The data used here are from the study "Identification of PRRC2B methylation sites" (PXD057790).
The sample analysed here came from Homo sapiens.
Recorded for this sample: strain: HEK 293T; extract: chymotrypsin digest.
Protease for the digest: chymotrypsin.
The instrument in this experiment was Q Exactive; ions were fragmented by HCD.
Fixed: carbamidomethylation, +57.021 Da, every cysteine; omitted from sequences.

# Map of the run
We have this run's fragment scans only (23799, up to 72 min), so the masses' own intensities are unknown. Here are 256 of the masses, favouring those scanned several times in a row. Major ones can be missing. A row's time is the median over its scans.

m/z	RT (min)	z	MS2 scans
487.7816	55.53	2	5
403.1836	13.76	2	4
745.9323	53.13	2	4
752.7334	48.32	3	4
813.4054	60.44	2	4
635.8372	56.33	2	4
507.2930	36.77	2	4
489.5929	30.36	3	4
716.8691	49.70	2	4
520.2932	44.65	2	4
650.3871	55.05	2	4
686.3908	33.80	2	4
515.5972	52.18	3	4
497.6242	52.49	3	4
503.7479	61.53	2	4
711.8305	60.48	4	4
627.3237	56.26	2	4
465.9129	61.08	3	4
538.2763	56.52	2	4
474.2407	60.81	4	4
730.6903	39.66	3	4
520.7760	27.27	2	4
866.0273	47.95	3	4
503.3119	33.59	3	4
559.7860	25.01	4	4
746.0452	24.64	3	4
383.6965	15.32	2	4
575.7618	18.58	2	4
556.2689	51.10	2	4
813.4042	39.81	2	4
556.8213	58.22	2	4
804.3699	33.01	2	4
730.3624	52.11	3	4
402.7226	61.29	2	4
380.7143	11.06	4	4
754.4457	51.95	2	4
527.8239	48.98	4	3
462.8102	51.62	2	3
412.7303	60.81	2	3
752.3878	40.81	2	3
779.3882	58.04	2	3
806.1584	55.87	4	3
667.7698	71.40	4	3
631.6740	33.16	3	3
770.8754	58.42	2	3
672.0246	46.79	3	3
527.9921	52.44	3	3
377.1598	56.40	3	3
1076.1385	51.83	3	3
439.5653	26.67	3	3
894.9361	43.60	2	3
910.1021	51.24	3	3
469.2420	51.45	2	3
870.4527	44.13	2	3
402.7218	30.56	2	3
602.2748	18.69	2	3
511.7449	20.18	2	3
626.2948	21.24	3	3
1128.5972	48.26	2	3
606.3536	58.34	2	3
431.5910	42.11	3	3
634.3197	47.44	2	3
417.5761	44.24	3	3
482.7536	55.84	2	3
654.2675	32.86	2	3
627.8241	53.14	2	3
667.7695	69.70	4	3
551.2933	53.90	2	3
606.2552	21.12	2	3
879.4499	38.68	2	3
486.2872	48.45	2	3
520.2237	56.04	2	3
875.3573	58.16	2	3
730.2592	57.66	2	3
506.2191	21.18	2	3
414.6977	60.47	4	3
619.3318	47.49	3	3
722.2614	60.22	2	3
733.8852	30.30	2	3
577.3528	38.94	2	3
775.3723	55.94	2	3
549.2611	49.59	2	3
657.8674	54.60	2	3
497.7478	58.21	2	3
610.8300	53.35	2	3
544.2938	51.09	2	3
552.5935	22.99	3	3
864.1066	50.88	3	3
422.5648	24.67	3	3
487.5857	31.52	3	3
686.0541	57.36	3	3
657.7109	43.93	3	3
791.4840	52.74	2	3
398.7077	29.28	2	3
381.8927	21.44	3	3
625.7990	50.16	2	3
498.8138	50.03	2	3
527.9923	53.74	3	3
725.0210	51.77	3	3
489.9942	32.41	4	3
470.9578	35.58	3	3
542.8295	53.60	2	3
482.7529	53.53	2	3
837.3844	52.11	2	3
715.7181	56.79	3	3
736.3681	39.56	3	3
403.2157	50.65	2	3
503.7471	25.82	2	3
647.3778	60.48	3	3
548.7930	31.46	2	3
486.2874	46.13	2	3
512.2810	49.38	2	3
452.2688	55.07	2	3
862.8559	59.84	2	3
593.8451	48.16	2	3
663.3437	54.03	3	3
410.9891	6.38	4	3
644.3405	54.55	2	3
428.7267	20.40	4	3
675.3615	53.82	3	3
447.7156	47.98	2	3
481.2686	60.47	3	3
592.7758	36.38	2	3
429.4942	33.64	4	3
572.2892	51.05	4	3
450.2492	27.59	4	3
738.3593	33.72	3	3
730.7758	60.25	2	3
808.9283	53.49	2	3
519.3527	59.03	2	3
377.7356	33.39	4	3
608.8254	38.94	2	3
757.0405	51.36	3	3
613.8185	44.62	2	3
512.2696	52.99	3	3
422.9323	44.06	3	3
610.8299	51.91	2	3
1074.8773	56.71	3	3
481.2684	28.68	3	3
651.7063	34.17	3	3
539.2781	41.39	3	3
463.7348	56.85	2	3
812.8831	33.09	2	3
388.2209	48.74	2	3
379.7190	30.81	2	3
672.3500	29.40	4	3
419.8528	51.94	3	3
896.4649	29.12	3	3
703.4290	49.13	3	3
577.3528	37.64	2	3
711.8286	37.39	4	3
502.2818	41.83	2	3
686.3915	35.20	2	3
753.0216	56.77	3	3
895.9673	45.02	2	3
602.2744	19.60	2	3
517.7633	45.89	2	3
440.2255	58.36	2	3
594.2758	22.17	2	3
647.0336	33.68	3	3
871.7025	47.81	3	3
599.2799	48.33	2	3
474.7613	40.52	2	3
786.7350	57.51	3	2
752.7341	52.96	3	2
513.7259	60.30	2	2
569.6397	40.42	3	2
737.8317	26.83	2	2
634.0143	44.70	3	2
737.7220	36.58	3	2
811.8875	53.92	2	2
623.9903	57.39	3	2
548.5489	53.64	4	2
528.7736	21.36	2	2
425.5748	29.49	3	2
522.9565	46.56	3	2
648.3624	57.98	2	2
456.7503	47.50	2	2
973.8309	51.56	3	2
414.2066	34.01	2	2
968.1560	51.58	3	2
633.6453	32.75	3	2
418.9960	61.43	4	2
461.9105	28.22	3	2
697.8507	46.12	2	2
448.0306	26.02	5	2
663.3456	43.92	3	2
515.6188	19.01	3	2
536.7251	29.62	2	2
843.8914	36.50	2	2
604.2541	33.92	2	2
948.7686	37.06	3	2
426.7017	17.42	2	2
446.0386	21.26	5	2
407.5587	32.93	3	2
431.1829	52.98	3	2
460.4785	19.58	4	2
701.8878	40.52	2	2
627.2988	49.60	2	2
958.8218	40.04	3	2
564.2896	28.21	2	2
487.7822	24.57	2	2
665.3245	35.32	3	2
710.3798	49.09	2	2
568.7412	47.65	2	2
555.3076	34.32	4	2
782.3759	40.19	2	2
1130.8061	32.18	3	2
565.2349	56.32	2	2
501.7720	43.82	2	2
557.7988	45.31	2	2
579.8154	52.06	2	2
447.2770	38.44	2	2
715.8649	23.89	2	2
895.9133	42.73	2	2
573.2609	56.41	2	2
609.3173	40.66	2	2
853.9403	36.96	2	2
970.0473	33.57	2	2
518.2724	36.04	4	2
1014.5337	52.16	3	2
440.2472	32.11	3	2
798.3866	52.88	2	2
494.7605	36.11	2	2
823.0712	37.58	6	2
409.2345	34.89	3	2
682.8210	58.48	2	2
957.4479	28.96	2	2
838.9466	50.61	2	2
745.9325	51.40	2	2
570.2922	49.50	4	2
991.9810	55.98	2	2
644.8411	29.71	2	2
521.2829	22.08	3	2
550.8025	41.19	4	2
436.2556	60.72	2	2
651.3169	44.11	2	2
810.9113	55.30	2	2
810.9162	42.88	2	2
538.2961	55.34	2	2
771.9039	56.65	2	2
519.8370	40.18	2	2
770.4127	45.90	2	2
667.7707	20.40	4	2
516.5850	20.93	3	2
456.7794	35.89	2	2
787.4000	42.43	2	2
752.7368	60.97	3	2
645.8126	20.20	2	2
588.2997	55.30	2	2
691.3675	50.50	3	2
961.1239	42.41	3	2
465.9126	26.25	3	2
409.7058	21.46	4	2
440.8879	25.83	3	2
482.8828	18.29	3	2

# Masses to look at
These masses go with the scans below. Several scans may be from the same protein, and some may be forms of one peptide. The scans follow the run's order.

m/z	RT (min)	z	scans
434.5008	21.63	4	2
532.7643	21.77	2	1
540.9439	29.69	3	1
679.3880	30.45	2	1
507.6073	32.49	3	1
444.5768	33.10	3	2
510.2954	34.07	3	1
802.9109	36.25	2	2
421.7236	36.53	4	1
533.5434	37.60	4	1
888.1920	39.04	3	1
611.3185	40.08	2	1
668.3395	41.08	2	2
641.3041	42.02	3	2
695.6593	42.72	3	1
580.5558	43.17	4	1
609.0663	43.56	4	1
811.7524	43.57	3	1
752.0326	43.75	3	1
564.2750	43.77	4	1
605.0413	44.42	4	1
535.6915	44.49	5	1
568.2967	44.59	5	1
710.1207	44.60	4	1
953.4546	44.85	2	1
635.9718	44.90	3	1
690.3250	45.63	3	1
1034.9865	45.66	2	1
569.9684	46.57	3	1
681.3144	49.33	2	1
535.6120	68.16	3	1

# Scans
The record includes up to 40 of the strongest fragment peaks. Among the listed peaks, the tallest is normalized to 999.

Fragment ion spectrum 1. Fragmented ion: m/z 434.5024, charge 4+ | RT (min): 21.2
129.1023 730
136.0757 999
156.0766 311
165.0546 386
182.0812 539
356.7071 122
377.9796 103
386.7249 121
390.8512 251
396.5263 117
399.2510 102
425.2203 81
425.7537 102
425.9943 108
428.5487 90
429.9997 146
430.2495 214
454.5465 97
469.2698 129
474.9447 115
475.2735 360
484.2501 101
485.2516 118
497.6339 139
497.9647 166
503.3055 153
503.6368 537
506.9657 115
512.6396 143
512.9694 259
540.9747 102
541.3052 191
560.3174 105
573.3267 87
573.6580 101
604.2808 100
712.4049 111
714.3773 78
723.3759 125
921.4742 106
Identified fragments: 182.0812 y1 +Y; 723.3759 y6; 921.4742 y8 +PT; 541.3052 b5-NH3; 399.2510 b7-NH3++; 712.4049 b13-NH3++; 429.9997 precursor-H2O++++; 430.2495 precursor-NH3++++; 136.0757 imm. Y
Assignment: QTTKVKKPTGTRNLY (60%)

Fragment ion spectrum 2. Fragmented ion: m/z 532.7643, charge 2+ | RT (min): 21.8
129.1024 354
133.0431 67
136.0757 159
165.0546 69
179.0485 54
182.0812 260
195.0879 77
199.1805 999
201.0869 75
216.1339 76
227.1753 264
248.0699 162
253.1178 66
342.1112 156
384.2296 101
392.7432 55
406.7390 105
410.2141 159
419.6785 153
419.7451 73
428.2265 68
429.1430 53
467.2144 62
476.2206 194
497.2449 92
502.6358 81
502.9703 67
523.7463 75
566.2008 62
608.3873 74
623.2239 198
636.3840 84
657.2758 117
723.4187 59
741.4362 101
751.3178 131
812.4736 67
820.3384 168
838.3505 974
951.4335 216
Identified fragments: 182.0812 y1 +Y; 342.1112 y2 +C; 429.1430 y3 +S; 566.2008 y4 +H; 623.2239 y5 +G; 751.3178 y6 +K; 838.3505 y7 +S; 419.6785 y7++; 951.4335 y8 +L; 476.2206 y8++; 227.1753 b2 +LL; 636.3840 b6; 723.4187 b7 +S; 820.3384 y7-H2O; 467.2144 y8-H2O++; 199.1805 a2; 608.3873 a6; 195.0879 int(GH); 216.1339 int(SK); 248.0699 int(SC); 410.2141 int(SKGH); 133.0431 imm. C(cam); 136.0757 imm. Y
Assignment: LLSKGHSCY (99%)

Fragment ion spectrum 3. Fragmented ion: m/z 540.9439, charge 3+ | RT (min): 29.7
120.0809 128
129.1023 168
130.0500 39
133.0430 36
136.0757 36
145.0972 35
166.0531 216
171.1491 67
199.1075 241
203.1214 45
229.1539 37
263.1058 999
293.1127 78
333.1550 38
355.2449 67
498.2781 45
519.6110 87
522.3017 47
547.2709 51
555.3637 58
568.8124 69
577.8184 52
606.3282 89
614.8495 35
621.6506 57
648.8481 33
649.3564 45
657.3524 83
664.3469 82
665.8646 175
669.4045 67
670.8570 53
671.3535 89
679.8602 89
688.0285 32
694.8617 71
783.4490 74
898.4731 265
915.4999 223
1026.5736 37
Identified fragments: 166.0531 y1 +M(+15.99); 263.1058 y2 +P; 355.2449 b3 +VVR; 555.3637 b5 +IS; 669.4045 b7 +GG; 783.4490 b8 +N; 898.4731 b9 +D; 1026.5736 b10 +K; 577.8184 b11++ +Q; 606.3282 b12++ +G; 679.8602 b13++ +F; 199.1075 y2-CH4SO; 568.8124 b11-H2O++; 670.8570 b13-H2O++; 671.3535 b13-NH3++; 171.1491 a2; 519.6110 precursor-CH4SO+++; 333.1550 int(QGF); 120.0809 imm. F
Assignment: VVRISGGNDKQGFPM(+15.99) (99%)

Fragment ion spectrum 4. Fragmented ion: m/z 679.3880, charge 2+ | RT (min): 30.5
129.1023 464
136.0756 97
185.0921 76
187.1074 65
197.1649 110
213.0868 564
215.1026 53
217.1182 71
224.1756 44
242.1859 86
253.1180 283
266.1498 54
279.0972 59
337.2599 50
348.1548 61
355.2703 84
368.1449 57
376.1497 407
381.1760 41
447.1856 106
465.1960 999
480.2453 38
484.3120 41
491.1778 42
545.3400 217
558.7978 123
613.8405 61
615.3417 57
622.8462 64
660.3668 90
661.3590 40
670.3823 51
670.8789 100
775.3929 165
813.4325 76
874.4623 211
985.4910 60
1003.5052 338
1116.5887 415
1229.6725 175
Identified fragments: 545.3400 y4; 660.3668 y5 +D; 775.3929 y6 +D; 874.4623 y7 +V; 1003.5052 y8 +E; 1116.5887 y9 +I; 558.7978 y9++; 1229.6725 y10 +L; 615.3417 y10++; 242.1859 b2 +KL; 355.2703 b3 +I; 484.3120 b4 +E; 813.4325 b7 +VDD; 613.8405 b10++ +ERK; 985.4910 y8-H2O; 224.1756 b2-H2O; 337.2599 b3-H2O; 670.3823 precursor-H2O++; 670.8789 precursor-NH3++
Assignment: KLIEVDDERKL (99%)

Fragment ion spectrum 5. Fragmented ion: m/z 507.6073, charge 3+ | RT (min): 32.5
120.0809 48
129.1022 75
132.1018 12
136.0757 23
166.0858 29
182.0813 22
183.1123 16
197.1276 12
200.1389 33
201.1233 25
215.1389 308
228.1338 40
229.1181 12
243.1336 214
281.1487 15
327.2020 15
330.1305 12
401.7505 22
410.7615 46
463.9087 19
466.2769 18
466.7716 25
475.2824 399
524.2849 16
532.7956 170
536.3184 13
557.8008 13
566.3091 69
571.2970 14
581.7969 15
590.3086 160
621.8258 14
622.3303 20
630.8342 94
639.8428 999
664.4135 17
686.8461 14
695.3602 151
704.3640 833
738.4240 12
Identified fragments: 166.0858 y1 +F; 536.3184 y4 +LRT; 664.4135 y5 +K; 410.7615 y6++ +R; 475.2824 y7++ +E; 532.7956 y8++ +D; 590.3086 y9++ +D; 639.8428 y10++ +V; 704.3640 y11++ +E; 243.1336 b2 +IE; 466.2769 y7-H2O++; 466.7716 y7-NH3++; 524.2849 y8-NH3++; 581.7969 y9-NH3++; 630.8342 y10-H2O++; 695.3602 y11-H2O++; 215.1389 a2; 201.1233 int(EV-CO); 229.1181 int(EV); 330.1305 int(VDD); 120.0809 imm. F
Assignment: IEVDDERKLRTF (99%)

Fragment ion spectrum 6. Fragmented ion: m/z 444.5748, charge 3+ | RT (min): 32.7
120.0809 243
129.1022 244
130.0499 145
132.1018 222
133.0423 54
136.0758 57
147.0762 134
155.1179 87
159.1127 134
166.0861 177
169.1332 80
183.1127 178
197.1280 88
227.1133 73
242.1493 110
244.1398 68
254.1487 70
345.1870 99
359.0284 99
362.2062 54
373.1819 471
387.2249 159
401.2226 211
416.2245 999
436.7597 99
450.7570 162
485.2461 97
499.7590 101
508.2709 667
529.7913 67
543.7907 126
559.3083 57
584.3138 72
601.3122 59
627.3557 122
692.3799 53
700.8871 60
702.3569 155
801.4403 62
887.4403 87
Identified fragments: 132.1018 y1 +L; 801.4403 b7; 401.2226 b7++; 450.7570 b8++ +V; 508.2709 b9++ +D; 543.7907 b10++ +A; 499.7590 b9-NH3++; 133.0423 imm. C(cam)
Assignment: KSVRGCIVDANL (90%)

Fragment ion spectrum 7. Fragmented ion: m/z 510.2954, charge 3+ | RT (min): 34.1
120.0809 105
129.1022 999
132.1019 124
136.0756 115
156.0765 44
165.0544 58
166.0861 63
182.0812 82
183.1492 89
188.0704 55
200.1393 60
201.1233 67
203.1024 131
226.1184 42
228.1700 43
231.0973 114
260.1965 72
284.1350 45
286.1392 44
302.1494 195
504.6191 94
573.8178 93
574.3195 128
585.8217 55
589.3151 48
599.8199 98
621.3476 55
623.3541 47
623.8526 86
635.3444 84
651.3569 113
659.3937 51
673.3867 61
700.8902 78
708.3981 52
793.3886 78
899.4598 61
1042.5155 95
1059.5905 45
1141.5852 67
Identified fragments: 132.1019 y1 +L; 260.1965 y2 +K; 651.3569 y12++; 700.8902 y13++ +V; 228.1700 b2 +KV; 599.8199 b11++; 635.3444 b12++ +A; 504.6191 precursor-NH3+++
Assignment: KVDLAVTRDEAAKL (90%)

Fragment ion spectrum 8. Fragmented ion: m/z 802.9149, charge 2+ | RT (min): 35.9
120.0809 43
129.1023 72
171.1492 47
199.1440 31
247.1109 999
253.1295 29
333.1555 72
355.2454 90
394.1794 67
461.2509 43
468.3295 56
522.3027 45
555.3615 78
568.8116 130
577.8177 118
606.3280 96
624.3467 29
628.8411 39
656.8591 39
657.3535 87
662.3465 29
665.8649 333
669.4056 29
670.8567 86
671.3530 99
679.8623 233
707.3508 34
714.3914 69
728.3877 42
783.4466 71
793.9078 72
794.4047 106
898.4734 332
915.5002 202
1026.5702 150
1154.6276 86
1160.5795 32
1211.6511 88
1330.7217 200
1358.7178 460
Against scan 3, this peptide measures about 15.99 Da lighter. The peaks in common include scan 3's b5, b7, b8, b9, b10, b11++, b12++ and b13++. Shifted by that mass: that scan's y2 to 247.1109.
Identified fragments: 247.1109 y2 +PM; 394.1794 y3 +F; 707.3508 y6 +KQG; 199.1440 b2 +VV; 355.2454 b3 +R; 468.3295 b4 +I; 555.3615 b5 +S; 669.4056 b7 +GG; 783.4466 b8 +N; 898.4734 b9 +D; 1026.5702 b10 +K; 1154.6276 b11 +Q; 577.8177 b11++; 1211.6511 b12 +G; 606.3280 b12++; 1358.7178 b13 +F; 679.8623 b13++; 728.3877 b14++ +P; 568.8116 b11-H2O++; 670.8567 b13-H2O++; 671.3530 b13-NH3++; 171.1492 a2; 1330.7217 a13; 793.9078 precursor-H2O++; 794.4047 precursor-NH3++; 333.1555 int(QGF); 461.2509 int(KQGF); 120.0809 imm. F
Assignment: VVRISGGNDKQGFPM (99%)

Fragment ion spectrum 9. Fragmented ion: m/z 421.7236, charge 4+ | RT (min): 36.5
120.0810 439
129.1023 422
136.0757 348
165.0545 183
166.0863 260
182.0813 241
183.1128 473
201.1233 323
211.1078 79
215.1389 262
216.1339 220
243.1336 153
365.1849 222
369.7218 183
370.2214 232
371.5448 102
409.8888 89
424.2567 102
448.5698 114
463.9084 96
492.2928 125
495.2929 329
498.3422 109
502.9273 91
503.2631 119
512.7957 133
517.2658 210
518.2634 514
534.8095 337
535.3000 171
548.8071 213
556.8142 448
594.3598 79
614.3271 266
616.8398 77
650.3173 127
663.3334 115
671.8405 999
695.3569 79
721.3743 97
Relative to scan 5, the neutral mass is about 163.07 Da heavier. Shared peaks include that scan's b2. Moved by the same mass, divided by the ion's charge: that scan's y6++ to 492.2928 (y7++ here), y7++ to 556.8142 (y8++ here), y8++ to 614.3271 (y9++ here), y9++ to 671.8405 (y10++ here), y10++ to 721.3743 (y11++ here).
Identified fragments: 182.0813 y1 +Y; 492.2928 y7++; 556.8142 y8++ +E; 371.5448 y8+++; 614.3271 y9++ +D; 409.8888 y9+++; 671.8405 y10++ +D; 721.3743 y11++ +V; 243.1336 b2 +IE; 663.3334 y10-NH3++; 215.1389 a2; 120.0810 imm. F; 136.0757 imm. Y
Assignment: IEVDDERKLRTFY (98%)

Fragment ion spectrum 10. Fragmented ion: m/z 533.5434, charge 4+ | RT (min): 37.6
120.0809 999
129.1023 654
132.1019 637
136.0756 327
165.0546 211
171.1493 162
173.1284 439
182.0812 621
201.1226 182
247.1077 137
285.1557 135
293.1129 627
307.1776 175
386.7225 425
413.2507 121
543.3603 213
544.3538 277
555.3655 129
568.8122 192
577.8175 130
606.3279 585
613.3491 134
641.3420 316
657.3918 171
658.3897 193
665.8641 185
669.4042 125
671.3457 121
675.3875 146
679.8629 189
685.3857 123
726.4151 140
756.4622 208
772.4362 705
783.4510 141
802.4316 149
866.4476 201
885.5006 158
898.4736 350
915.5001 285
Identified fragments: 132.1019 y1 +L; 675.3875 y6; 772.4362 y7 +P; 386.7225 y7++; 555.3655 b5; 669.4042 b7 +GG; 783.4510 b8 +N; 898.4736 b9 +D; 577.8175 b11++ +KQ; 606.3279 b12++ +G; 679.8629 b13++ +F; 568.8122 b11-H2O++; 671.3457 b13-NH3++; 171.1493 a2; 173.1284 int(IS-CO); 201.1226 int(IS); 285.1557 int(QGV); 413.2507 int(KQGV); 641.3420 int(PMKQGV); 120.0809 imm. F
Assignment: VVRISGGNDKQGFPMKQGVL via the M+1 peak (99%)

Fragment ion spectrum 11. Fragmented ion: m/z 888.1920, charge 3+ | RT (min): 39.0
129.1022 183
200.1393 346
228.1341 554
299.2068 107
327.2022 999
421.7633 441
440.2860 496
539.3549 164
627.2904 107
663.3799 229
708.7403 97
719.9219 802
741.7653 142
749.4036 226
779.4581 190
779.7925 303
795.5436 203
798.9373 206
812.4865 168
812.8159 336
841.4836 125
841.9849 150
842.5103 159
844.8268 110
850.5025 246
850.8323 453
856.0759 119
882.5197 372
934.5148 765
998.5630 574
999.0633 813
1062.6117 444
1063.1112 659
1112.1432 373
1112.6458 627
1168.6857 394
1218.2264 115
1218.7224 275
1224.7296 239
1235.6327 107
Identified fragments: 421.7633 y7++; 663.3799 y12++; 719.9219 y13++ +I; 841.4836 y15++ +KD; 934.5148 y17++ +GE; 998.5630 y18++ +K; 1062.6117 y19++ +K; 1112.1432 y20++ +V; 1168.6857 y21++ +I; 779.4581 y21+++; 1218.2264 y22++ +V; 812.4865 y22+++; 228.1341 b2 +NL; 327.2022 b3 +V; 440.2860 b4 +I; 539.3549 b5 +V; 795.5436 b7 +KK; 1224.7296 b11; 200.1393 a2; 299.2068 a3; 882.5197 precursor-NH3+++; 779.7925 y21+++ isotope; 812.8159 y22+++ isotope; 841.9849 y15++ isotope; 999.0633 y18++ isotope; 1063.1112 y19++ isotope; 1112.6458 y20++ isotope; 1218.7224 y22++ isotope
Assignment: NLVIVKKGEKDIPGLTDTTVPRRL (90%)

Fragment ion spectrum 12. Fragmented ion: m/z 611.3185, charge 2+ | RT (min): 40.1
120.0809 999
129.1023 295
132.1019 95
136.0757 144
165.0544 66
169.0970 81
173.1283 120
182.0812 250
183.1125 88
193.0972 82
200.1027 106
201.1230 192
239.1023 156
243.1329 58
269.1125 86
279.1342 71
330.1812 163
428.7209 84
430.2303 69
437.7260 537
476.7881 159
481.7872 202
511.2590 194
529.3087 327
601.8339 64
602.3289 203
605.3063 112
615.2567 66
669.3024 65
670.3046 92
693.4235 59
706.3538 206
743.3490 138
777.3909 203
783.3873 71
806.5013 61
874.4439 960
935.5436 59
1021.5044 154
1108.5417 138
Identified fragments: 132.1019 y1 +L; 605.3063 y5; 706.3538 y6 +T; 777.3909 y7 +A; 874.4439 y8 +P; 437.7260 y8++; 1021.5044 y9 +F; 511.2590 y9++; 1108.5417 y10 +S; 201.1230 b2 +IS; 428.7209 y8-H2O++; 183.1125 b2-H2O; 330.1812 b3-H2O; 173.1283 a2; 169.0970 int(PA); 615.2567 int(PATGCQ); 120.0809 imm. F
Assignment: ISFPATGCQKL (99%)

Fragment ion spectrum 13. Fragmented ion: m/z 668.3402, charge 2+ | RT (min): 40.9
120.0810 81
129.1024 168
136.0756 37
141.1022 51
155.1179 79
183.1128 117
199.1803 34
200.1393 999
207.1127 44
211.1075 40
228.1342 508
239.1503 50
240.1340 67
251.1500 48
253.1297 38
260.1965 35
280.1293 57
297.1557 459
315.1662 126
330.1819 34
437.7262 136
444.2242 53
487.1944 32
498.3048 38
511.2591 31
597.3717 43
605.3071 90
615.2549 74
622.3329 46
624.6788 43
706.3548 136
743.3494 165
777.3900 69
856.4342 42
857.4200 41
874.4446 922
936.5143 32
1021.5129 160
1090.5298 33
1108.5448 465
Compared with scan 12, this peptide measures about 114.04 Da heavier. The peaks in common include that scan's y5, y6, y7, y8, y8++, y9, y9++ and y10. Shifted by that mass: that scan's b2 to 315.1662 (b3 here).
Identified fragments: 260.1965 y2 +KL; 605.3071 y5 +GCQ; 706.3548 y6 +T; 777.3900 y7 +A; 874.4446 y8 +P; 437.7262 y8++; 1021.5129 y9 +F; 511.2591 y9++; 1108.5448 y10 +S; 228.1342 b2 +NI; 315.1662 b3 +S; 856.4342 y8-H2O; 857.4200 y8-NH3; 1090.5298 y10-H2O; 211.1075 b2-NH3; 297.1557 b3-H2O; 444.2242 b4-H2O; 200.1393 a2; 487.1944 int(PATGC); 615.2549 int(PATGCQ); 120.0810 imm. F
Assignment: NISFPATGCQKL (99%)

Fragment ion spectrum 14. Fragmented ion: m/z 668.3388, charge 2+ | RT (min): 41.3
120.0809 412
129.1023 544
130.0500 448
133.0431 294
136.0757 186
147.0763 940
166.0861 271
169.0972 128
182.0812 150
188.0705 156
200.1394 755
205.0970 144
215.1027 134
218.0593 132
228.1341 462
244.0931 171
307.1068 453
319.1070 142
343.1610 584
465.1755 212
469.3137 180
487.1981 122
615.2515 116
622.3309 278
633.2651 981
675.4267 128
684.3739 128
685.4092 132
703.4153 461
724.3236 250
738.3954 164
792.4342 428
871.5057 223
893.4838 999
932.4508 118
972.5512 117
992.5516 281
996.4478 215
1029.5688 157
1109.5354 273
Identified fragments: 147.0763 y1 +Q; 307.1068 y2 +C; 465.1755 y4 +TG; 633.2651 y6 +PA; 469.3137 b4; 703.4153 b6 +SF; 871.5057 b8 +PA; 972.5512 b9 +T; 1029.5688 b10 +G; 130.0500 y1-NH3; 615.2515 y6-H2O; 685.4092 b6-H2O; 319.1070 int(TGC); 487.1981 int(PATGC); 120.0809 imm. F; 133.0431 imm. C(cam)
Assignment: KLNISFPATGCQ (99%)

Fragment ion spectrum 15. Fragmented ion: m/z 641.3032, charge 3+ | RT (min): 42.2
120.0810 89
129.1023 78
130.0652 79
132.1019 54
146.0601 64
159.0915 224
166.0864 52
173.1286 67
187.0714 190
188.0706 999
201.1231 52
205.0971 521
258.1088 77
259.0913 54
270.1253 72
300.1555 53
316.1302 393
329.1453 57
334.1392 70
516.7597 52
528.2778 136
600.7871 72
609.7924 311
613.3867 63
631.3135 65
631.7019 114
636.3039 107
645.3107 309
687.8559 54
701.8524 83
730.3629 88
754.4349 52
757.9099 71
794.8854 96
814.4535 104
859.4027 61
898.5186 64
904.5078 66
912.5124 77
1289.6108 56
Identified fragments: 205.0971 y1 +W; 334.1392 y2 +E; 516.7597 b9++; 609.7924 b11++ +AD; 1289.6108 b12 +A; 645.3107 b12++; 701.8524 b13++ +L; 730.3629 b14++ +G; 794.8854 b15++ +E; 859.4027 b16++ +E; 316.1302 y2-H2O; 600.7871 b11-H2O++; 636.3039 b12-H2O++; 187.0714 int(AD); 258.1088 int(AAD); 259.0913 int(EE); 300.1555 int(EVA); 329.1453 int(AADA); 159.0915 imm. W
Assignment: EKRM(+15.99)ATEVAADALGEEW (90%)

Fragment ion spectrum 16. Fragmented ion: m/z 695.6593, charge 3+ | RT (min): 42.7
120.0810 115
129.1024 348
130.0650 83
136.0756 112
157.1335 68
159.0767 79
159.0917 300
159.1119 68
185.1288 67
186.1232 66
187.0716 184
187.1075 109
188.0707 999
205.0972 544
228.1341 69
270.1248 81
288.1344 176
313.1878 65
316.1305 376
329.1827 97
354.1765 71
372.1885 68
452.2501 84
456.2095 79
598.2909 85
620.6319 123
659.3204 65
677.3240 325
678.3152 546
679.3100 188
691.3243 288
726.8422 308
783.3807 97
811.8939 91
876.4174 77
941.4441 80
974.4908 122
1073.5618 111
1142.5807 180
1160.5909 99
Relative to scan 15, the neutral mass is about 163.07 Da heavier. Recurring here: scan 15's y1. Moved by the same mass, divided by the ion's charge: scan 15's b9++ to 598.2909 (b10++ here), b11++ to 691.3243 (b12++ here), b12++ to 726.8422 (b13++ here), b13++ to 783.3807 (b14++ here), b14++ to 811.8939 (b15++ here).
Identified fragments: 205.0972 y1 +W; 598.2909 b10++; 691.3243 b12++ +AD; 726.8422 b13++ +A; 783.3807 b14++ +L; 811.8939 b15++ +G; 876.4174 b16++ +E; 316.1305 y2-H2O; 136.0756 imm. Y; 159.0917 imm. W
Assignment: YEKRM(+15.99)ATEVAADALGEEW (90%)

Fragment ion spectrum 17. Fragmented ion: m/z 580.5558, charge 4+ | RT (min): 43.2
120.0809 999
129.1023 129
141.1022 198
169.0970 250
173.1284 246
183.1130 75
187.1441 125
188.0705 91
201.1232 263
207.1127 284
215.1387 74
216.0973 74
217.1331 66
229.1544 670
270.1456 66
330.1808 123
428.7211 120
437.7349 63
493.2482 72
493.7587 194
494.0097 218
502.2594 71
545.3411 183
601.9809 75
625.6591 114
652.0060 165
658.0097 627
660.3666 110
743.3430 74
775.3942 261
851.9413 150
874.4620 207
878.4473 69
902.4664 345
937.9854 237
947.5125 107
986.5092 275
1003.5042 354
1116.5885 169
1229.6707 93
Compared with scan 4, this peptide measures about 961.43 Da heavier. Shared peaks include that scan's y4, y5, y6, y7, y8, y9 and y10.
Identified fragments: 545.3411 y4; 660.3666 y5 +D; 775.3942 y6 +D; 874.4620 y7 +V; 437.7349 y7++; 1003.5042 y8 +E; 502.2594 y8++; 1116.5885 y9 +I; 1229.6707 y10 +L; 851.9413 y14++; 902.4664 y15++ +T; 601.9809 y15+++; 937.9854 y16++ +A; 625.6591 y16+++; 986.5092 y17++ +P; 658.0097 y17+++; 493.7587 y17++++; 201.1232 b2 +IS; 493.2482 y8-H2O++; 183.1130 b2-H2O; 330.1808 b3-H2O; 173.1284 a2; 141.1022 int(PA-CO); 169.0970 int(PA); 270.1456 int(PAT); 120.0809 imm. F; 494.0097 y17++++ isotope
Assignment: ISFPATGCQKLIEVDDERKL (99%)

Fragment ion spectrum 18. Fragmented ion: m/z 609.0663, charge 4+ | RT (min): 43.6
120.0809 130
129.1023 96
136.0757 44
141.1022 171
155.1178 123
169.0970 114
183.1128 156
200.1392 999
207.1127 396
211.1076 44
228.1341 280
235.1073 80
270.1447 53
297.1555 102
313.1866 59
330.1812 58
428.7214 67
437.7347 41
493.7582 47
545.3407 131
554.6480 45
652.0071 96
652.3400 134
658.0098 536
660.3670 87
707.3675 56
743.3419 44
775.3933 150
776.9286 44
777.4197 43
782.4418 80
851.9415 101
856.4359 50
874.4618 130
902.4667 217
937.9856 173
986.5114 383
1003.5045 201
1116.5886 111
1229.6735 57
Against scan 17, the neutral mass is about 114.04 Da heavier. Recurring here: that scan's y8, y9, y10, y14++, y15++, y16++, y17++ and y17+++.
Identified fragments: 545.3407 y4; 660.3670 y5 +D; 775.3933 y6 +D; 874.4618 y7 +V; 437.7347 y7++; 1003.5045 y8 +E; 1116.5886 y9 +I; 1229.6735 y10 +L; 851.9415 y14++; 902.4667 y15++ +T; 937.9856 y16++ +A; 986.5114 y17++ +P; 658.0098 y17+++; 228.1341 b2 +NI; 211.1076 b2-NH3; 297.1555 b3-H2O; 707.3675 b13-NH3++; 200.1392 a2; 141.1022 int(PA-CO); 169.0970 int(PA); 207.1127 int(SF-CO); 235.1073 int(SF); 270.1447 int(PAT); 120.0809 imm. F
Assignment: NISFPATGCQKLIEVDDERKL (99%)

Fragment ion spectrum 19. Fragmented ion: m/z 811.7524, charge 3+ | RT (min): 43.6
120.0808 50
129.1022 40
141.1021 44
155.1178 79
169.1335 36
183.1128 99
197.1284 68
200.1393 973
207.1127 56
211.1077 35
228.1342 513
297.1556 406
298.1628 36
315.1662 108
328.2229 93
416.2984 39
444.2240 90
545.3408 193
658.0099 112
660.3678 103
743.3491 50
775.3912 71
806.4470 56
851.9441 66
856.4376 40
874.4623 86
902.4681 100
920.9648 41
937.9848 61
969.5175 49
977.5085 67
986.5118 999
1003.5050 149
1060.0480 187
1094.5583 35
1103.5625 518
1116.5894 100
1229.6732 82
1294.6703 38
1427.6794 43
Same neutral mass as scan 18, in a different charge state and at about the same time. Recurring here: that scan's y7, y8, y9, y10, y14++, y15++, y16++ and y17++.
Identified fragments: 416.2984 y3 +RKL; 545.3408 y4 +E; 660.3678 y5 +D; 775.3912 y6 +D; 874.4623 y7 +V; 1003.5050 y8 +E; 1116.5894 y9 +I; 1229.6732 y10 +L; 851.9441 y14++; 902.4681 y15++ +T; 937.9848 y16++ +A; 986.5118 y17++ +P; 1060.0480 y18++ +F; 1103.5625 y19++ +S; 228.1342 b2 +NI; 315.1662 b3 +S; 977.5085 y17-H2O++; 1094.5583 y19-H2O++; 211.1077 b2-NH3; 297.1556 b3-H2O; 444.2240 b4-H2O; 200.1393 a2; 120.0808 imm. F
Assignment: NISFPATGCQKLIEVDDERKL (99%)

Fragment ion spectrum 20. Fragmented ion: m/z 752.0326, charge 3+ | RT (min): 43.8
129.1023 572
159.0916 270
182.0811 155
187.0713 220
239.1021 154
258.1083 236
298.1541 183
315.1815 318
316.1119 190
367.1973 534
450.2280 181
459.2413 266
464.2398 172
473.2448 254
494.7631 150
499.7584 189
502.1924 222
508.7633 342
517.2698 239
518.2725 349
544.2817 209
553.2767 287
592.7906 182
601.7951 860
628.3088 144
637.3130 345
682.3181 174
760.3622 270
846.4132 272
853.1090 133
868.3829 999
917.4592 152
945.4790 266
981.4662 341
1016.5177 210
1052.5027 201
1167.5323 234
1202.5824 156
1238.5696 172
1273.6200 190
Identified fragments: 182.0811 y1 +Y; 239.1021 y2 +G; 367.1973 y3 +K; 553.2767 y4 +W; 682.3181 y5 +E; 868.3829 y7 +GE; 981.4662 y8 +L; 1052.5027 y9 +A; 1167.5323 y10 +D; 1238.5696 y11 +A; 846.4132 b7; 945.4790 b8 +V; 473.2448 b8++; 1016.5177 b9 +A; 508.7633 b9++; 544.2817 b10++ +A; 1202.5824 b11 +D; 601.7951 b11++; 1273.6200 b12 +A; 637.3130 b12++; 760.3622 y14-H2O++; 464.2398 b8-H2O++; 499.7584 b9-H2O++; 592.7906 b11-H2O++; 628.3088 b12-H2O++; 187.0713 int(AD); 258.1083 int(AAD); 315.1815 int(WK); 316.1119 int(GEE); 502.1924 int(GEEW); 159.0916 imm. W
Assignment: EKRMATEVAADALGEEWKGY (98%)

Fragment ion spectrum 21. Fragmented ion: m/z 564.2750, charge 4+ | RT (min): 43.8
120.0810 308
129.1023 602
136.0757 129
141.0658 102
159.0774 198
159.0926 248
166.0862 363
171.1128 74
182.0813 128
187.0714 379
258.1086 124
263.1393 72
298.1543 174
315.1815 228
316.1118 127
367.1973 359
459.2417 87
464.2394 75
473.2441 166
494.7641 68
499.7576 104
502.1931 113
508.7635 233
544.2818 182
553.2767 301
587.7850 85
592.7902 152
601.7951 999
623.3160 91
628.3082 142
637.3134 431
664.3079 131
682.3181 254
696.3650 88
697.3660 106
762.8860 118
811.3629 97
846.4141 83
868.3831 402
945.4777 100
The same neutral mass as scan 20, at another charge and at about the same time. Shared peaks include scan 20's b10++, b11++, b12++, y1, y3, y4, y5 and y7.
Identified fragments: 182.0813 y1 +Y; 367.1973 y3 +KG; 553.2767 y4 +W; 682.3181 y5 +E; 811.3629 y6 +E; 868.3831 y7 +G; 846.4141 b7; 945.4777 b8 +V; 473.2441 b8++; 508.7635 b9++ +A; 544.2818 b10++ +A; 601.7951 b11++ +D; 637.3134 b12++ +A; 664.3079 y5-H2O; 464.2394 b8-H2O++; 499.7576 b9-H2O++; 592.7902 b11-H2O++; 628.3082 b12-H2O++; 159.0774 int(AD-CO); 171.1128 int(VA); 187.0714 int(AD); 258.1086 int(AAD); 315.1815 int(WK); 316.1118 int(GEE); 502.1931 int(GEEW); 136.0757 imm. Y; 159.0926 imm. W
Assignment: EKRMATEVAADALGEEWKGY (98%)

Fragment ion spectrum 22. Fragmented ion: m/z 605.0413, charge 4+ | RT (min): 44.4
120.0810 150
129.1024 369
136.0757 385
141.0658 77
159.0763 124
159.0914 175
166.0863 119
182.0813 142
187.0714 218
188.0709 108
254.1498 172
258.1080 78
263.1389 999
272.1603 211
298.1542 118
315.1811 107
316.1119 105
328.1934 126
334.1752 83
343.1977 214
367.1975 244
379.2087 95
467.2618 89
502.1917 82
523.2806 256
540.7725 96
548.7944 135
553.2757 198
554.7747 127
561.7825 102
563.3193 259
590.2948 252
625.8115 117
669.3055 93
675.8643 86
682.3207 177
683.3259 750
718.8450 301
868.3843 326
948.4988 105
Against scan 20, the neutral mass is about 163.06 Da heavier. Recurring here: scan 20's y1, y3, y4, y5 and y7. Shifted by that mass, divided by the ion's charge: that scan's b8++ to 554.7747 (b9++ here), b9++ to 590.2948 (b10++ here), b10++ to 625.8115 (b11++ here), b11++ to 683.3259 (b12++ here), b12++ to 718.8450 (b13++ here).
Identified fragments: 182.0813 y1 +Y; 367.1975 y3 +KG; 553.2757 y4 +W; 682.3207 y5 +E; 868.3843 y7 +GE; 554.7747 b9++; 590.2948 b10++ +A; 625.8115 b11++ +A; 683.3259 b12++ +D; 718.8450 b13++ +A; 159.0763 int(AD-CO); 187.0714 int(AD); 258.1080 int(AAD); 315.1811 int(WK); 316.1119 int(GEE); 502.1917 int(GEEW); 136.0757 imm. Y; 159.0914 imm. W
Assignment: YEKRMATEVAADALGEEWKGY (99%)

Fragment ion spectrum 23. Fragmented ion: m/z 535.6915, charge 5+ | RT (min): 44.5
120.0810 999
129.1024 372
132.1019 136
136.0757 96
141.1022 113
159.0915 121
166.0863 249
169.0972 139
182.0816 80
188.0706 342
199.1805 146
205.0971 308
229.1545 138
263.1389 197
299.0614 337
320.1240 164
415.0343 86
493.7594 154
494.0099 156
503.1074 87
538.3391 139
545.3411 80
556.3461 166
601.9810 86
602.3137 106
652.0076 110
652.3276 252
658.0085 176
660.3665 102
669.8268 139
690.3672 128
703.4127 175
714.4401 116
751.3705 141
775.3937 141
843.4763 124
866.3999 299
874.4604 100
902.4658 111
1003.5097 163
Compared with scan 18, the neutral mass is about 241.19 Da heavier. Recurring here: that scan's y4, y5, y6, y7, y8, y15++ and y17+++.
Identified fragments: 132.1019 y1 +L; 545.3411 y4 +ERK; 660.3665 y5 +D; 775.3937 y6 +D; 874.4604 y7 +V; 1003.5097 y8 +E; 902.4658 y15++; 601.9810 y15+++; 658.0085 y17+++ +PA; 556.3461 b5; 703.4127 b6 +F; 538.3391 b5-H2O; 120.0810 imm. F; 602.3137 y15+++ isotope
Assignment: KLNISFPATGCQKLIEVDDERKL (90%)

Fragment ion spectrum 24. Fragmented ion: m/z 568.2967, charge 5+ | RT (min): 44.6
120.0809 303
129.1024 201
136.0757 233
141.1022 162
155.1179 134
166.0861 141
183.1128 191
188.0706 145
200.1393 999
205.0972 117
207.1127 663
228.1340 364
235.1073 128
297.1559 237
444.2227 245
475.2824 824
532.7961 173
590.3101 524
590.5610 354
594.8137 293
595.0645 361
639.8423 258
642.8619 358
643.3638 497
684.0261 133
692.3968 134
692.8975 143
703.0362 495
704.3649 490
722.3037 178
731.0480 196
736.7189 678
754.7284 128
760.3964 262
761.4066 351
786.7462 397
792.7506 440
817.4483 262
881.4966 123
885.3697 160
Against scan 18, this peptide measures about 404.21 Da heavier. The peaks in common include that scan's b2. Shifted by that mass, divided by the ion's charge: that scan's y7++ to 639.8423 (y10++ here), y17+++ to 792.7506 (y20+++ here).
Identified fragments: 166.0861 y1 +F; 475.2824 y7++; 532.7961 y8++ +D; 590.3101 y9++ +D; 639.8423 y10++ +V; 704.3649 y11++ +E; 817.4483 y13++ +LI; 881.4966 y14++ +K; 684.0261 y16+++ +CQ; 703.0362 y17+++ +G; 736.7189 y18+++ +T; 760.3964 y19+++ +A; 792.7506 y20+++ +P; 228.1340 b2 +NI; 297.1559 b3-H2O; 444.2227 b4-H2O; 200.1393 a2; 207.1127 int(SF-CO); 235.1073 int(SF); 120.0809 imm. F
Assignment: NISFPATGCQKLIEVDDERKLRTF (99%)

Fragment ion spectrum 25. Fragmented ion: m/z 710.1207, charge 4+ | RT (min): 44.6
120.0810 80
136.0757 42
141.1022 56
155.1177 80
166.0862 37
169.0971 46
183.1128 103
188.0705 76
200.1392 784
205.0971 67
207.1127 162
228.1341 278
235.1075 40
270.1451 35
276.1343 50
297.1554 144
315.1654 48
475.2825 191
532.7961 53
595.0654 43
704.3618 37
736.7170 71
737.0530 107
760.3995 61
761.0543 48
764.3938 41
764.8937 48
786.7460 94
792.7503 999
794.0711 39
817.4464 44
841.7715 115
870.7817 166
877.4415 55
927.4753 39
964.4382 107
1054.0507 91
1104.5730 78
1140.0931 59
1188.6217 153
Same neutral mass as scan 24, at another charge and at about the same time. Recurring here: that scan's y1, y7++, y8++, y11++, y13++, y18+++, y19+++ and y20+++.
Identified fragments: 166.0862 y1 +F; 475.2825 y7++; 532.7961 y8++ +D; 704.3618 y11++ +EVD; 817.4464 y13++ +LI; 1054.0507 y17++; 1104.5730 y18++ +T; 736.7170 y18+++; 1140.0931 y19++ +A; 760.3995 y19+++; 1188.6217 y20++ +P; 792.7503 y20+++; 841.7715 y21+++ +F; 870.7817 y22+++ +S; 228.1341 b2 +NI; 315.1654 b3 +S; 297.1554 b3-H2O; 200.1392 a2; 141.1022 int(PA-CO); 169.0971 int(PA); 207.1127 int(SF-CO); 235.1075 int(SF); 270.1451 int(PAT); 120.0810 imm. F; 737.0530 y18+++ isotope
Assignment: NISFPATGCQKLIEVDDERKLRTF (90%)

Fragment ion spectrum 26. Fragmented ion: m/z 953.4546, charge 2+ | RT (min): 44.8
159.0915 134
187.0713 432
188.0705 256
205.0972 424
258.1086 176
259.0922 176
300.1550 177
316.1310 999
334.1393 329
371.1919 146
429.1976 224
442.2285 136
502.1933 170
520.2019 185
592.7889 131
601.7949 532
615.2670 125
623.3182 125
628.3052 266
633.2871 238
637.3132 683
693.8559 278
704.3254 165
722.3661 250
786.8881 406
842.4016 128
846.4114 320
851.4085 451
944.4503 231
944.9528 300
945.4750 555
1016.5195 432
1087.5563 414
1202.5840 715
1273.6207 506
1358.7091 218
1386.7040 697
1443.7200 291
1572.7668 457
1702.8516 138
Relative to scan 15, the neutral mass is about 15.99 Da lighter. Shared peaks include scan 15's y1 and y2. Shifted by that mass, divided by the ion's charge: that scan's b11++ to 601.7949, b12 to 1273.6207, b12++ to 637.3132, b13++ to 693.8559, b14++ to 722.3661.
Identified fragments: 205.0972 y1 +W; 334.1393 y2 +E; 520.2019 y4 +GE; 633.2871 y5 +L; 704.3254 y6 +A; 846.4114 b7; 945.4750 b8 +V; 1016.5195 b9 +A; 1087.5563 b10 +A; 1202.5840 b11 +D; 601.7949 b11++; 1273.6207 b12 +A; 637.3132 b12++; 1386.7040 b13 +L; 693.8559 b13++; 1443.7200 b14 +G; 722.3661 b14++; 1572.7668 b15 +E; 786.8881 b15++; 851.4085 b16++ +E; 316.1310 y2-H2O; 502.1933 y4-H2O; 592.7889 b11-H2O++; 628.3052 b12-H2O++; 842.4016 b16-H2O++; 1358.7091 a13; 944.4503 precursor-H2O++; 187.0713 int(AD); 258.1086 int(AAD); 259.0922 int(EE); 300.1550 int(EVA); 371.1919 int(EVAA); 429.1976 int(LGEE); 159.0915 imm. W; 944.9528 precursor-H2O++ isotope
Assignment: EKRMATEVAADALGEEW (99%)

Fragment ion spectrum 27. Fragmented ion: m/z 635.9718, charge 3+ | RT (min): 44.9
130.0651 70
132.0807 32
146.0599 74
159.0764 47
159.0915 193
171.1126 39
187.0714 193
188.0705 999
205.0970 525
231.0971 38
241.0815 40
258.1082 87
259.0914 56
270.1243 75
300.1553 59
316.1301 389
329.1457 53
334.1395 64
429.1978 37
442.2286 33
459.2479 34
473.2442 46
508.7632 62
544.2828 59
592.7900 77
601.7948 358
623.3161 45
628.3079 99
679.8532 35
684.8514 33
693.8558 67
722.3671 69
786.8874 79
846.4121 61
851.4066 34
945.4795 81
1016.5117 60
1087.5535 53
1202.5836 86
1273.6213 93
The same neutral mass as scan 26, at another charge and at about the same time. Recurring here: scan 26's b11++, b12, b13++, b14++, b15++, b16++, y1 and y2.
Identified fragments: 205.0970 y1 +W; 334.1395 y2 +E; 846.4121 b7; 945.4795 b8 +V; 473.2442 b8++; 1016.5117 b9 +A; 508.7632 b9++; 1087.5535 b10 +A; 544.2828 b10++; 1202.5836 b11 +D; 601.7948 b11++; 1273.6213 b12 +A; 693.8558 b13++ +L; 722.3671 b14++ +G; 786.8874 b15++ +E; 851.4066 b16++ +E; 316.1301 y2-H2O; 300.1553 b5-NH3++; 592.7900 b11-H2O++; 628.3079 b12-H2O++; 684.8514 b13-H2O++; 159.0764 int(AD-CO); 171.1126 int(VA); 187.0714 int(AD); 231.0971 int(TE); 241.0815 int(EE-H2O); 258.1082 int(AAD); 259.0914 int(EE); 329.1457 int(AADA); 429.1978 int(LGEE); 159.0915 imm. W
Assignment: EKRMATEVAADALGEEW (99%)

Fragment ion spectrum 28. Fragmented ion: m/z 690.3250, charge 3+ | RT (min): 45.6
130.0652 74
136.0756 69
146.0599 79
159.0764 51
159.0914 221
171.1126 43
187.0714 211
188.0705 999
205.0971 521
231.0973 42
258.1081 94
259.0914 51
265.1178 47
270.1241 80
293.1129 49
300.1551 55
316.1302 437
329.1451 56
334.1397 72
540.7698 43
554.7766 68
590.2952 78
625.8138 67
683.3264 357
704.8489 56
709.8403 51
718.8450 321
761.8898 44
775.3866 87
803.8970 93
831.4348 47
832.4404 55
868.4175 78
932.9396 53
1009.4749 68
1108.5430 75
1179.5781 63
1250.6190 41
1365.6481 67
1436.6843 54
Relative to scan 16, the neutral mass is about 16.00 Da lighter. Shared peaks include scan 16's y1. Shifted by that mass, divided by the ion's charge: scan 16's b10++ to 590.2952, b12++ to 683.3264, b13++ to 718.8450, b14++ to 775.3866, b15++ to 803.8970.
Identified fragments: 205.0971 y1 +W; 334.1397 y2 +E; 293.1129 b2 +YE; 1009.4749 b8; 1108.5430 b9 +V; 554.7766 b9++; 1179.5781 b10 +A; 590.2952 b10++; 1250.6190 b11 +A; 625.8138 b11++; 1365.6481 b12 +D; 683.3264 b12++; 1436.6843 b13 +A; 718.8450 b13++; 775.3866 b14++ +L; 803.8970 b15++ +G; 868.4175 b16++ +E; 932.9396 b17++ +E; 316.1302 y2-H2O; 709.8403 b13-H2O++; 265.1178 a2; 159.0764 int(AD-CO); 171.1126 int(VA); 187.0714 int(AD); 231.0973 int(TE); 258.1081 int(AAD); 259.0914 int(EE); 300.1551 int(EVA); 329.1451 int(AADA); 136.0756 imm. Y; 159.0914 imm. W
Assignment: YEKRMATEVAADALGEEW (99%)

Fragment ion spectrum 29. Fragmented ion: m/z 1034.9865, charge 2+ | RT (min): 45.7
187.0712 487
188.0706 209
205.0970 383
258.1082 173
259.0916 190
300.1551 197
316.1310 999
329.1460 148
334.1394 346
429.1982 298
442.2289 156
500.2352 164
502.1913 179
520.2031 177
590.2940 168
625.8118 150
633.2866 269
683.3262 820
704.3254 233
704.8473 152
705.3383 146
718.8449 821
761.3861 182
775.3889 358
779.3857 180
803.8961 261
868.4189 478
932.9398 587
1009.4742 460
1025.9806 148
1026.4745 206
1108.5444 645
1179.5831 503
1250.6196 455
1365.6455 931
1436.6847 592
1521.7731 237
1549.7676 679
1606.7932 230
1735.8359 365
Same neutral mass as scan 28, at another charge and at about the same time. The peaks in common include scan 28's b13, b13++, b14++, b15++, b16++, b17++, y1 and y2.
Identified fragments: 205.0970 y1 +W; 334.1394 y2 +E; 520.2031 y4 +GE; 633.2866 y5 +L; 704.3254 y6 +A; 779.3857 b6; 1009.4742 b8 +TE; 1108.5444 b9 +V; 1179.5831 b10 +A; 590.2940 b10++; 1250.6196 b11 +A; 625.8118 b11++; 1365.6455 b12 +D; 683.3262 b12++; 1436.6847 b13 +A; 718.8449 b13++; 1549.7676 b14 +L; 775.3889 b14++; 1606.7932 b15 +G; 803.8961 b15++; 1735.8359 b16 +E; 868.4189 b16++; 932.9398 b17++ +E; 316.1310 y2-H2O; 502.1913 y4-H2O; 1521.7731 a14; 1025.9806 precursor-H2O++; 1026.4745 precursor-NH3++; 187.0712 int(AD); 258.1082 int(AAD); 259.0916 int(EE); 300.1551 int(EVA); 329.1460 int(AADA); 429.1982 int(LGEE)
Assignment: YEKRMATEVAADALGEEW (99%)

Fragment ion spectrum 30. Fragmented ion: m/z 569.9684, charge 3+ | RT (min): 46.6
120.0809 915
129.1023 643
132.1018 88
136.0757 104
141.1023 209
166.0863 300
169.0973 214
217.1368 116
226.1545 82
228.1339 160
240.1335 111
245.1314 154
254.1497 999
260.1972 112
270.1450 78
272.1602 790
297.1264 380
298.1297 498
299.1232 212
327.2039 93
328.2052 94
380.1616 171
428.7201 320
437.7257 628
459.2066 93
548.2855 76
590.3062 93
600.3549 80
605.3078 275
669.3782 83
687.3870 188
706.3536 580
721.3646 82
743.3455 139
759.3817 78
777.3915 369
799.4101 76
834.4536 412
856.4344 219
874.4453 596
Relative to scan 13, the neutral mass is about 372.22 Da heavier. Recurring here: that scan's y2, y5, y6, y7, y8 and y8++. Moved by the same mass: scan 13's b2 to 600.3549 (b5 here), b3 to 687.3870 (b6 here).
Identified fragments: 132.1018 y1 +L; 260.1972 y2 +K; 548.2855 y4 +CQ; 605.3078 y5 +G; 706.3536 y6 +T; 777.3915 y7 +A; 874.4453 y8 +P; 437.7257 y8++; 600.3549 b5; 687.3870 b6 +S; 834.4536 b7 +F; 759.3817 y7-H2O; 856.4344 y8-H2O; 428.7201 y8-H2O++; 669.3782 b6-H2O; 141.1023 int(PA-CO); 169.0973 int(PA); 228.1339 int(LN); 270.1450 int(PAT); 120.0809 imm. F
Assignment: MKLNISFPATGCQKL (98%)

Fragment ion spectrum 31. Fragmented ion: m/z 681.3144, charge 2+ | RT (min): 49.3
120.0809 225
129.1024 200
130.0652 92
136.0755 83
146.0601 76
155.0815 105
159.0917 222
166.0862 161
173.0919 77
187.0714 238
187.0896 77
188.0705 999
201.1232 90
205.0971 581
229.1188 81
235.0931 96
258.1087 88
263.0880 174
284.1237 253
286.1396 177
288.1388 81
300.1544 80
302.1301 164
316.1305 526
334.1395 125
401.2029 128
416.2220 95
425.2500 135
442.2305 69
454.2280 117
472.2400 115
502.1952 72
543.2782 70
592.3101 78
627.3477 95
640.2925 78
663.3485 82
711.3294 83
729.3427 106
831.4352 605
Against scan 27, the neutral mass is about 544.28 Da lighter. Recurring here: that scan's y1 and y2. Shifted by that mass: that scan's b8 to 401.2029 (b4 here), b9 to 472.2400 (b5 here), b10 to 543.2782 (b6 here), b12 to 729.3427 (b8 here).
Identified fragments: 205.0971 y1 +W; 334.1395 y2 +E; 173.0919 b2 +AT; 401.2029 b4 +EV; 472.2400 b5 +A; 543.2782 b6 +A; 729.3427 b8 +DA; 316.1305 y2-H2O; 502.1952 y4-H2O; 155.0815 b2-H2O; 284.1237 b3-H2O; 454.2280 b5-H2O; 640.2925 b7-H2O; 711.3294 b8-H2O; 187.0714 int(AD); 201.1232 int(EV-CO); 229.1188 int(EV); 258.1087 int(AAD); 300.1544 int(EVA); 159.0917 imm. W
Assignment: ATEVAADALGEEW (99%)

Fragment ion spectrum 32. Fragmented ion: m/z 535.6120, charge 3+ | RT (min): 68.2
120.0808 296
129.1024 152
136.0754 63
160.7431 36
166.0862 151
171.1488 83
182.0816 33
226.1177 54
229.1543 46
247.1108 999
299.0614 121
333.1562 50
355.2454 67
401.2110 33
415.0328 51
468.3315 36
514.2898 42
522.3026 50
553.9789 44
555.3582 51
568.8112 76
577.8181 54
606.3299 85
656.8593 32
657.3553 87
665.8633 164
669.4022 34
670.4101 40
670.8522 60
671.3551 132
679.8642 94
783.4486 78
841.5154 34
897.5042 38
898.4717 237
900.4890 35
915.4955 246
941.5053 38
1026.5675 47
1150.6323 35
Same neutral mass as scan 8, in a different charge state, but 32 min later. Shared peaks include that scan's b7, b8, b9, b10, b11++, b12++, b13++ and y2.
Identified fragments: 247.1108 y2 +PM; 355.2454 b3 +VVR; 468.3315 b4 +I; 555.3582 b5 +S; 669.4022 b7 +GG; 783.4486 b8 +N; 898.4717 b9 +D; 1026.5675 b10 +K; 577.8181 b11++ +Q; 606.3299 b12++ +G; 679.8642 b13++ +F; 568.8112 b11-H2O++; 670.8522 b13-H2O++; 671.3551 b13-NH3++; 171.1488 a2; 333.1562 int(QGF); 120.0808 imm. F
Assignment: VVRISGGNDKQGFPM (99%)

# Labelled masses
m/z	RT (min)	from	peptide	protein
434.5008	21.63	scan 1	QTTKVKKPTGTRNLY (uncertain)	RBM28, if the peptide is right
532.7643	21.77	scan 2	LLSKGHSCY	RPS6
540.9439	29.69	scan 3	VVRISGGNDKQGFPM(+15.99)	RPS6
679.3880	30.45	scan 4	KLIEVDDERKL	RPS6
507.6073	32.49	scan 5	IEVDDERKLRTF	RPS6
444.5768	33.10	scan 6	KSVRGCIVDANL	RPS6
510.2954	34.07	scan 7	KVDLAVTRDEAAKL	RBM28
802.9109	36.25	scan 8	VVRISGGNDKQGFPM	RPS6
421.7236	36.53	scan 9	IEVDDERKLRTFY	RPS6
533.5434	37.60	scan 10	VVRISGGNDKQGFPMKQGVL via the M+1 peak	RPS6
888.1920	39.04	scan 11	NLVIVKKGEKDIPGLTDTTVPRRL	RPS6
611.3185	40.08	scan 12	ISFPATGCQKL	RPS6
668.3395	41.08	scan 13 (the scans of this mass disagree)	NISFPATGCQKL	RPS6
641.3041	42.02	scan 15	EKRM(+15.99)ATEVAADALGEEW	RPS6
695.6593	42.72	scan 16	YEKRM(+15.99)ATEVAADALGEEW	RPS6
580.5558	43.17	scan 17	ISFPATGCQKLIEVDDERKL	RPS6
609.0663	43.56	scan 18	NISFPATGCQKLIEVDDERKL	RPS6
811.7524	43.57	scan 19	NISFPATGCQKLIEVDDERKL	RPS6
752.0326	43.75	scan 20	EKRMATEVAADALGEEWKGY	RPS6
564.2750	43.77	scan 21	EKRMATEVAADALGEEWKGY	RPS6
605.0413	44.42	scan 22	YEKRMATEVAADALGEEWKGY	RPS6
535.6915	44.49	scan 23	KLNISFPATGCQKLIEVDDERKL	RPS6
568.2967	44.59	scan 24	NISFPATGCQKLIEVDDERKLRTF	RPS6
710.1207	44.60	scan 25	NISFPATGCQKLIEVDDERKLRTF	RPS6
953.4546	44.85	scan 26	EKRMATEVAADALGEEW	RPS6
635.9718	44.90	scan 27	EKRMATEVAADALGEEW	RPS6
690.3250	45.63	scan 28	YEKRMATEVAADALGEEW	RPS6
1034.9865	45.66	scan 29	YEKRMATEVAADALGEEW	RPS6
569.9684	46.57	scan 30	MKLNISFPATGCQKL	RPS6
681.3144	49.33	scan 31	ATEVAADALGEEW	RPS6
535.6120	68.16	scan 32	VVRISGGNDKQGFPM	RPS6

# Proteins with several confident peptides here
- Scans 2, 3, 4, 5, 6, 8, 9, 10, 11, 12, 13, 14, 15, 16, 17, 18, 19, 20, 21, 22, 23, 24, 25, 26, 27, 28, 29, 30, 31 and 32: 21 peptides of Small ribosomal subunit protein eS6 (RPS6, P62753). These scans cover residues 1-68, 76-84, 95-106 and 110-133 of its 249 residues.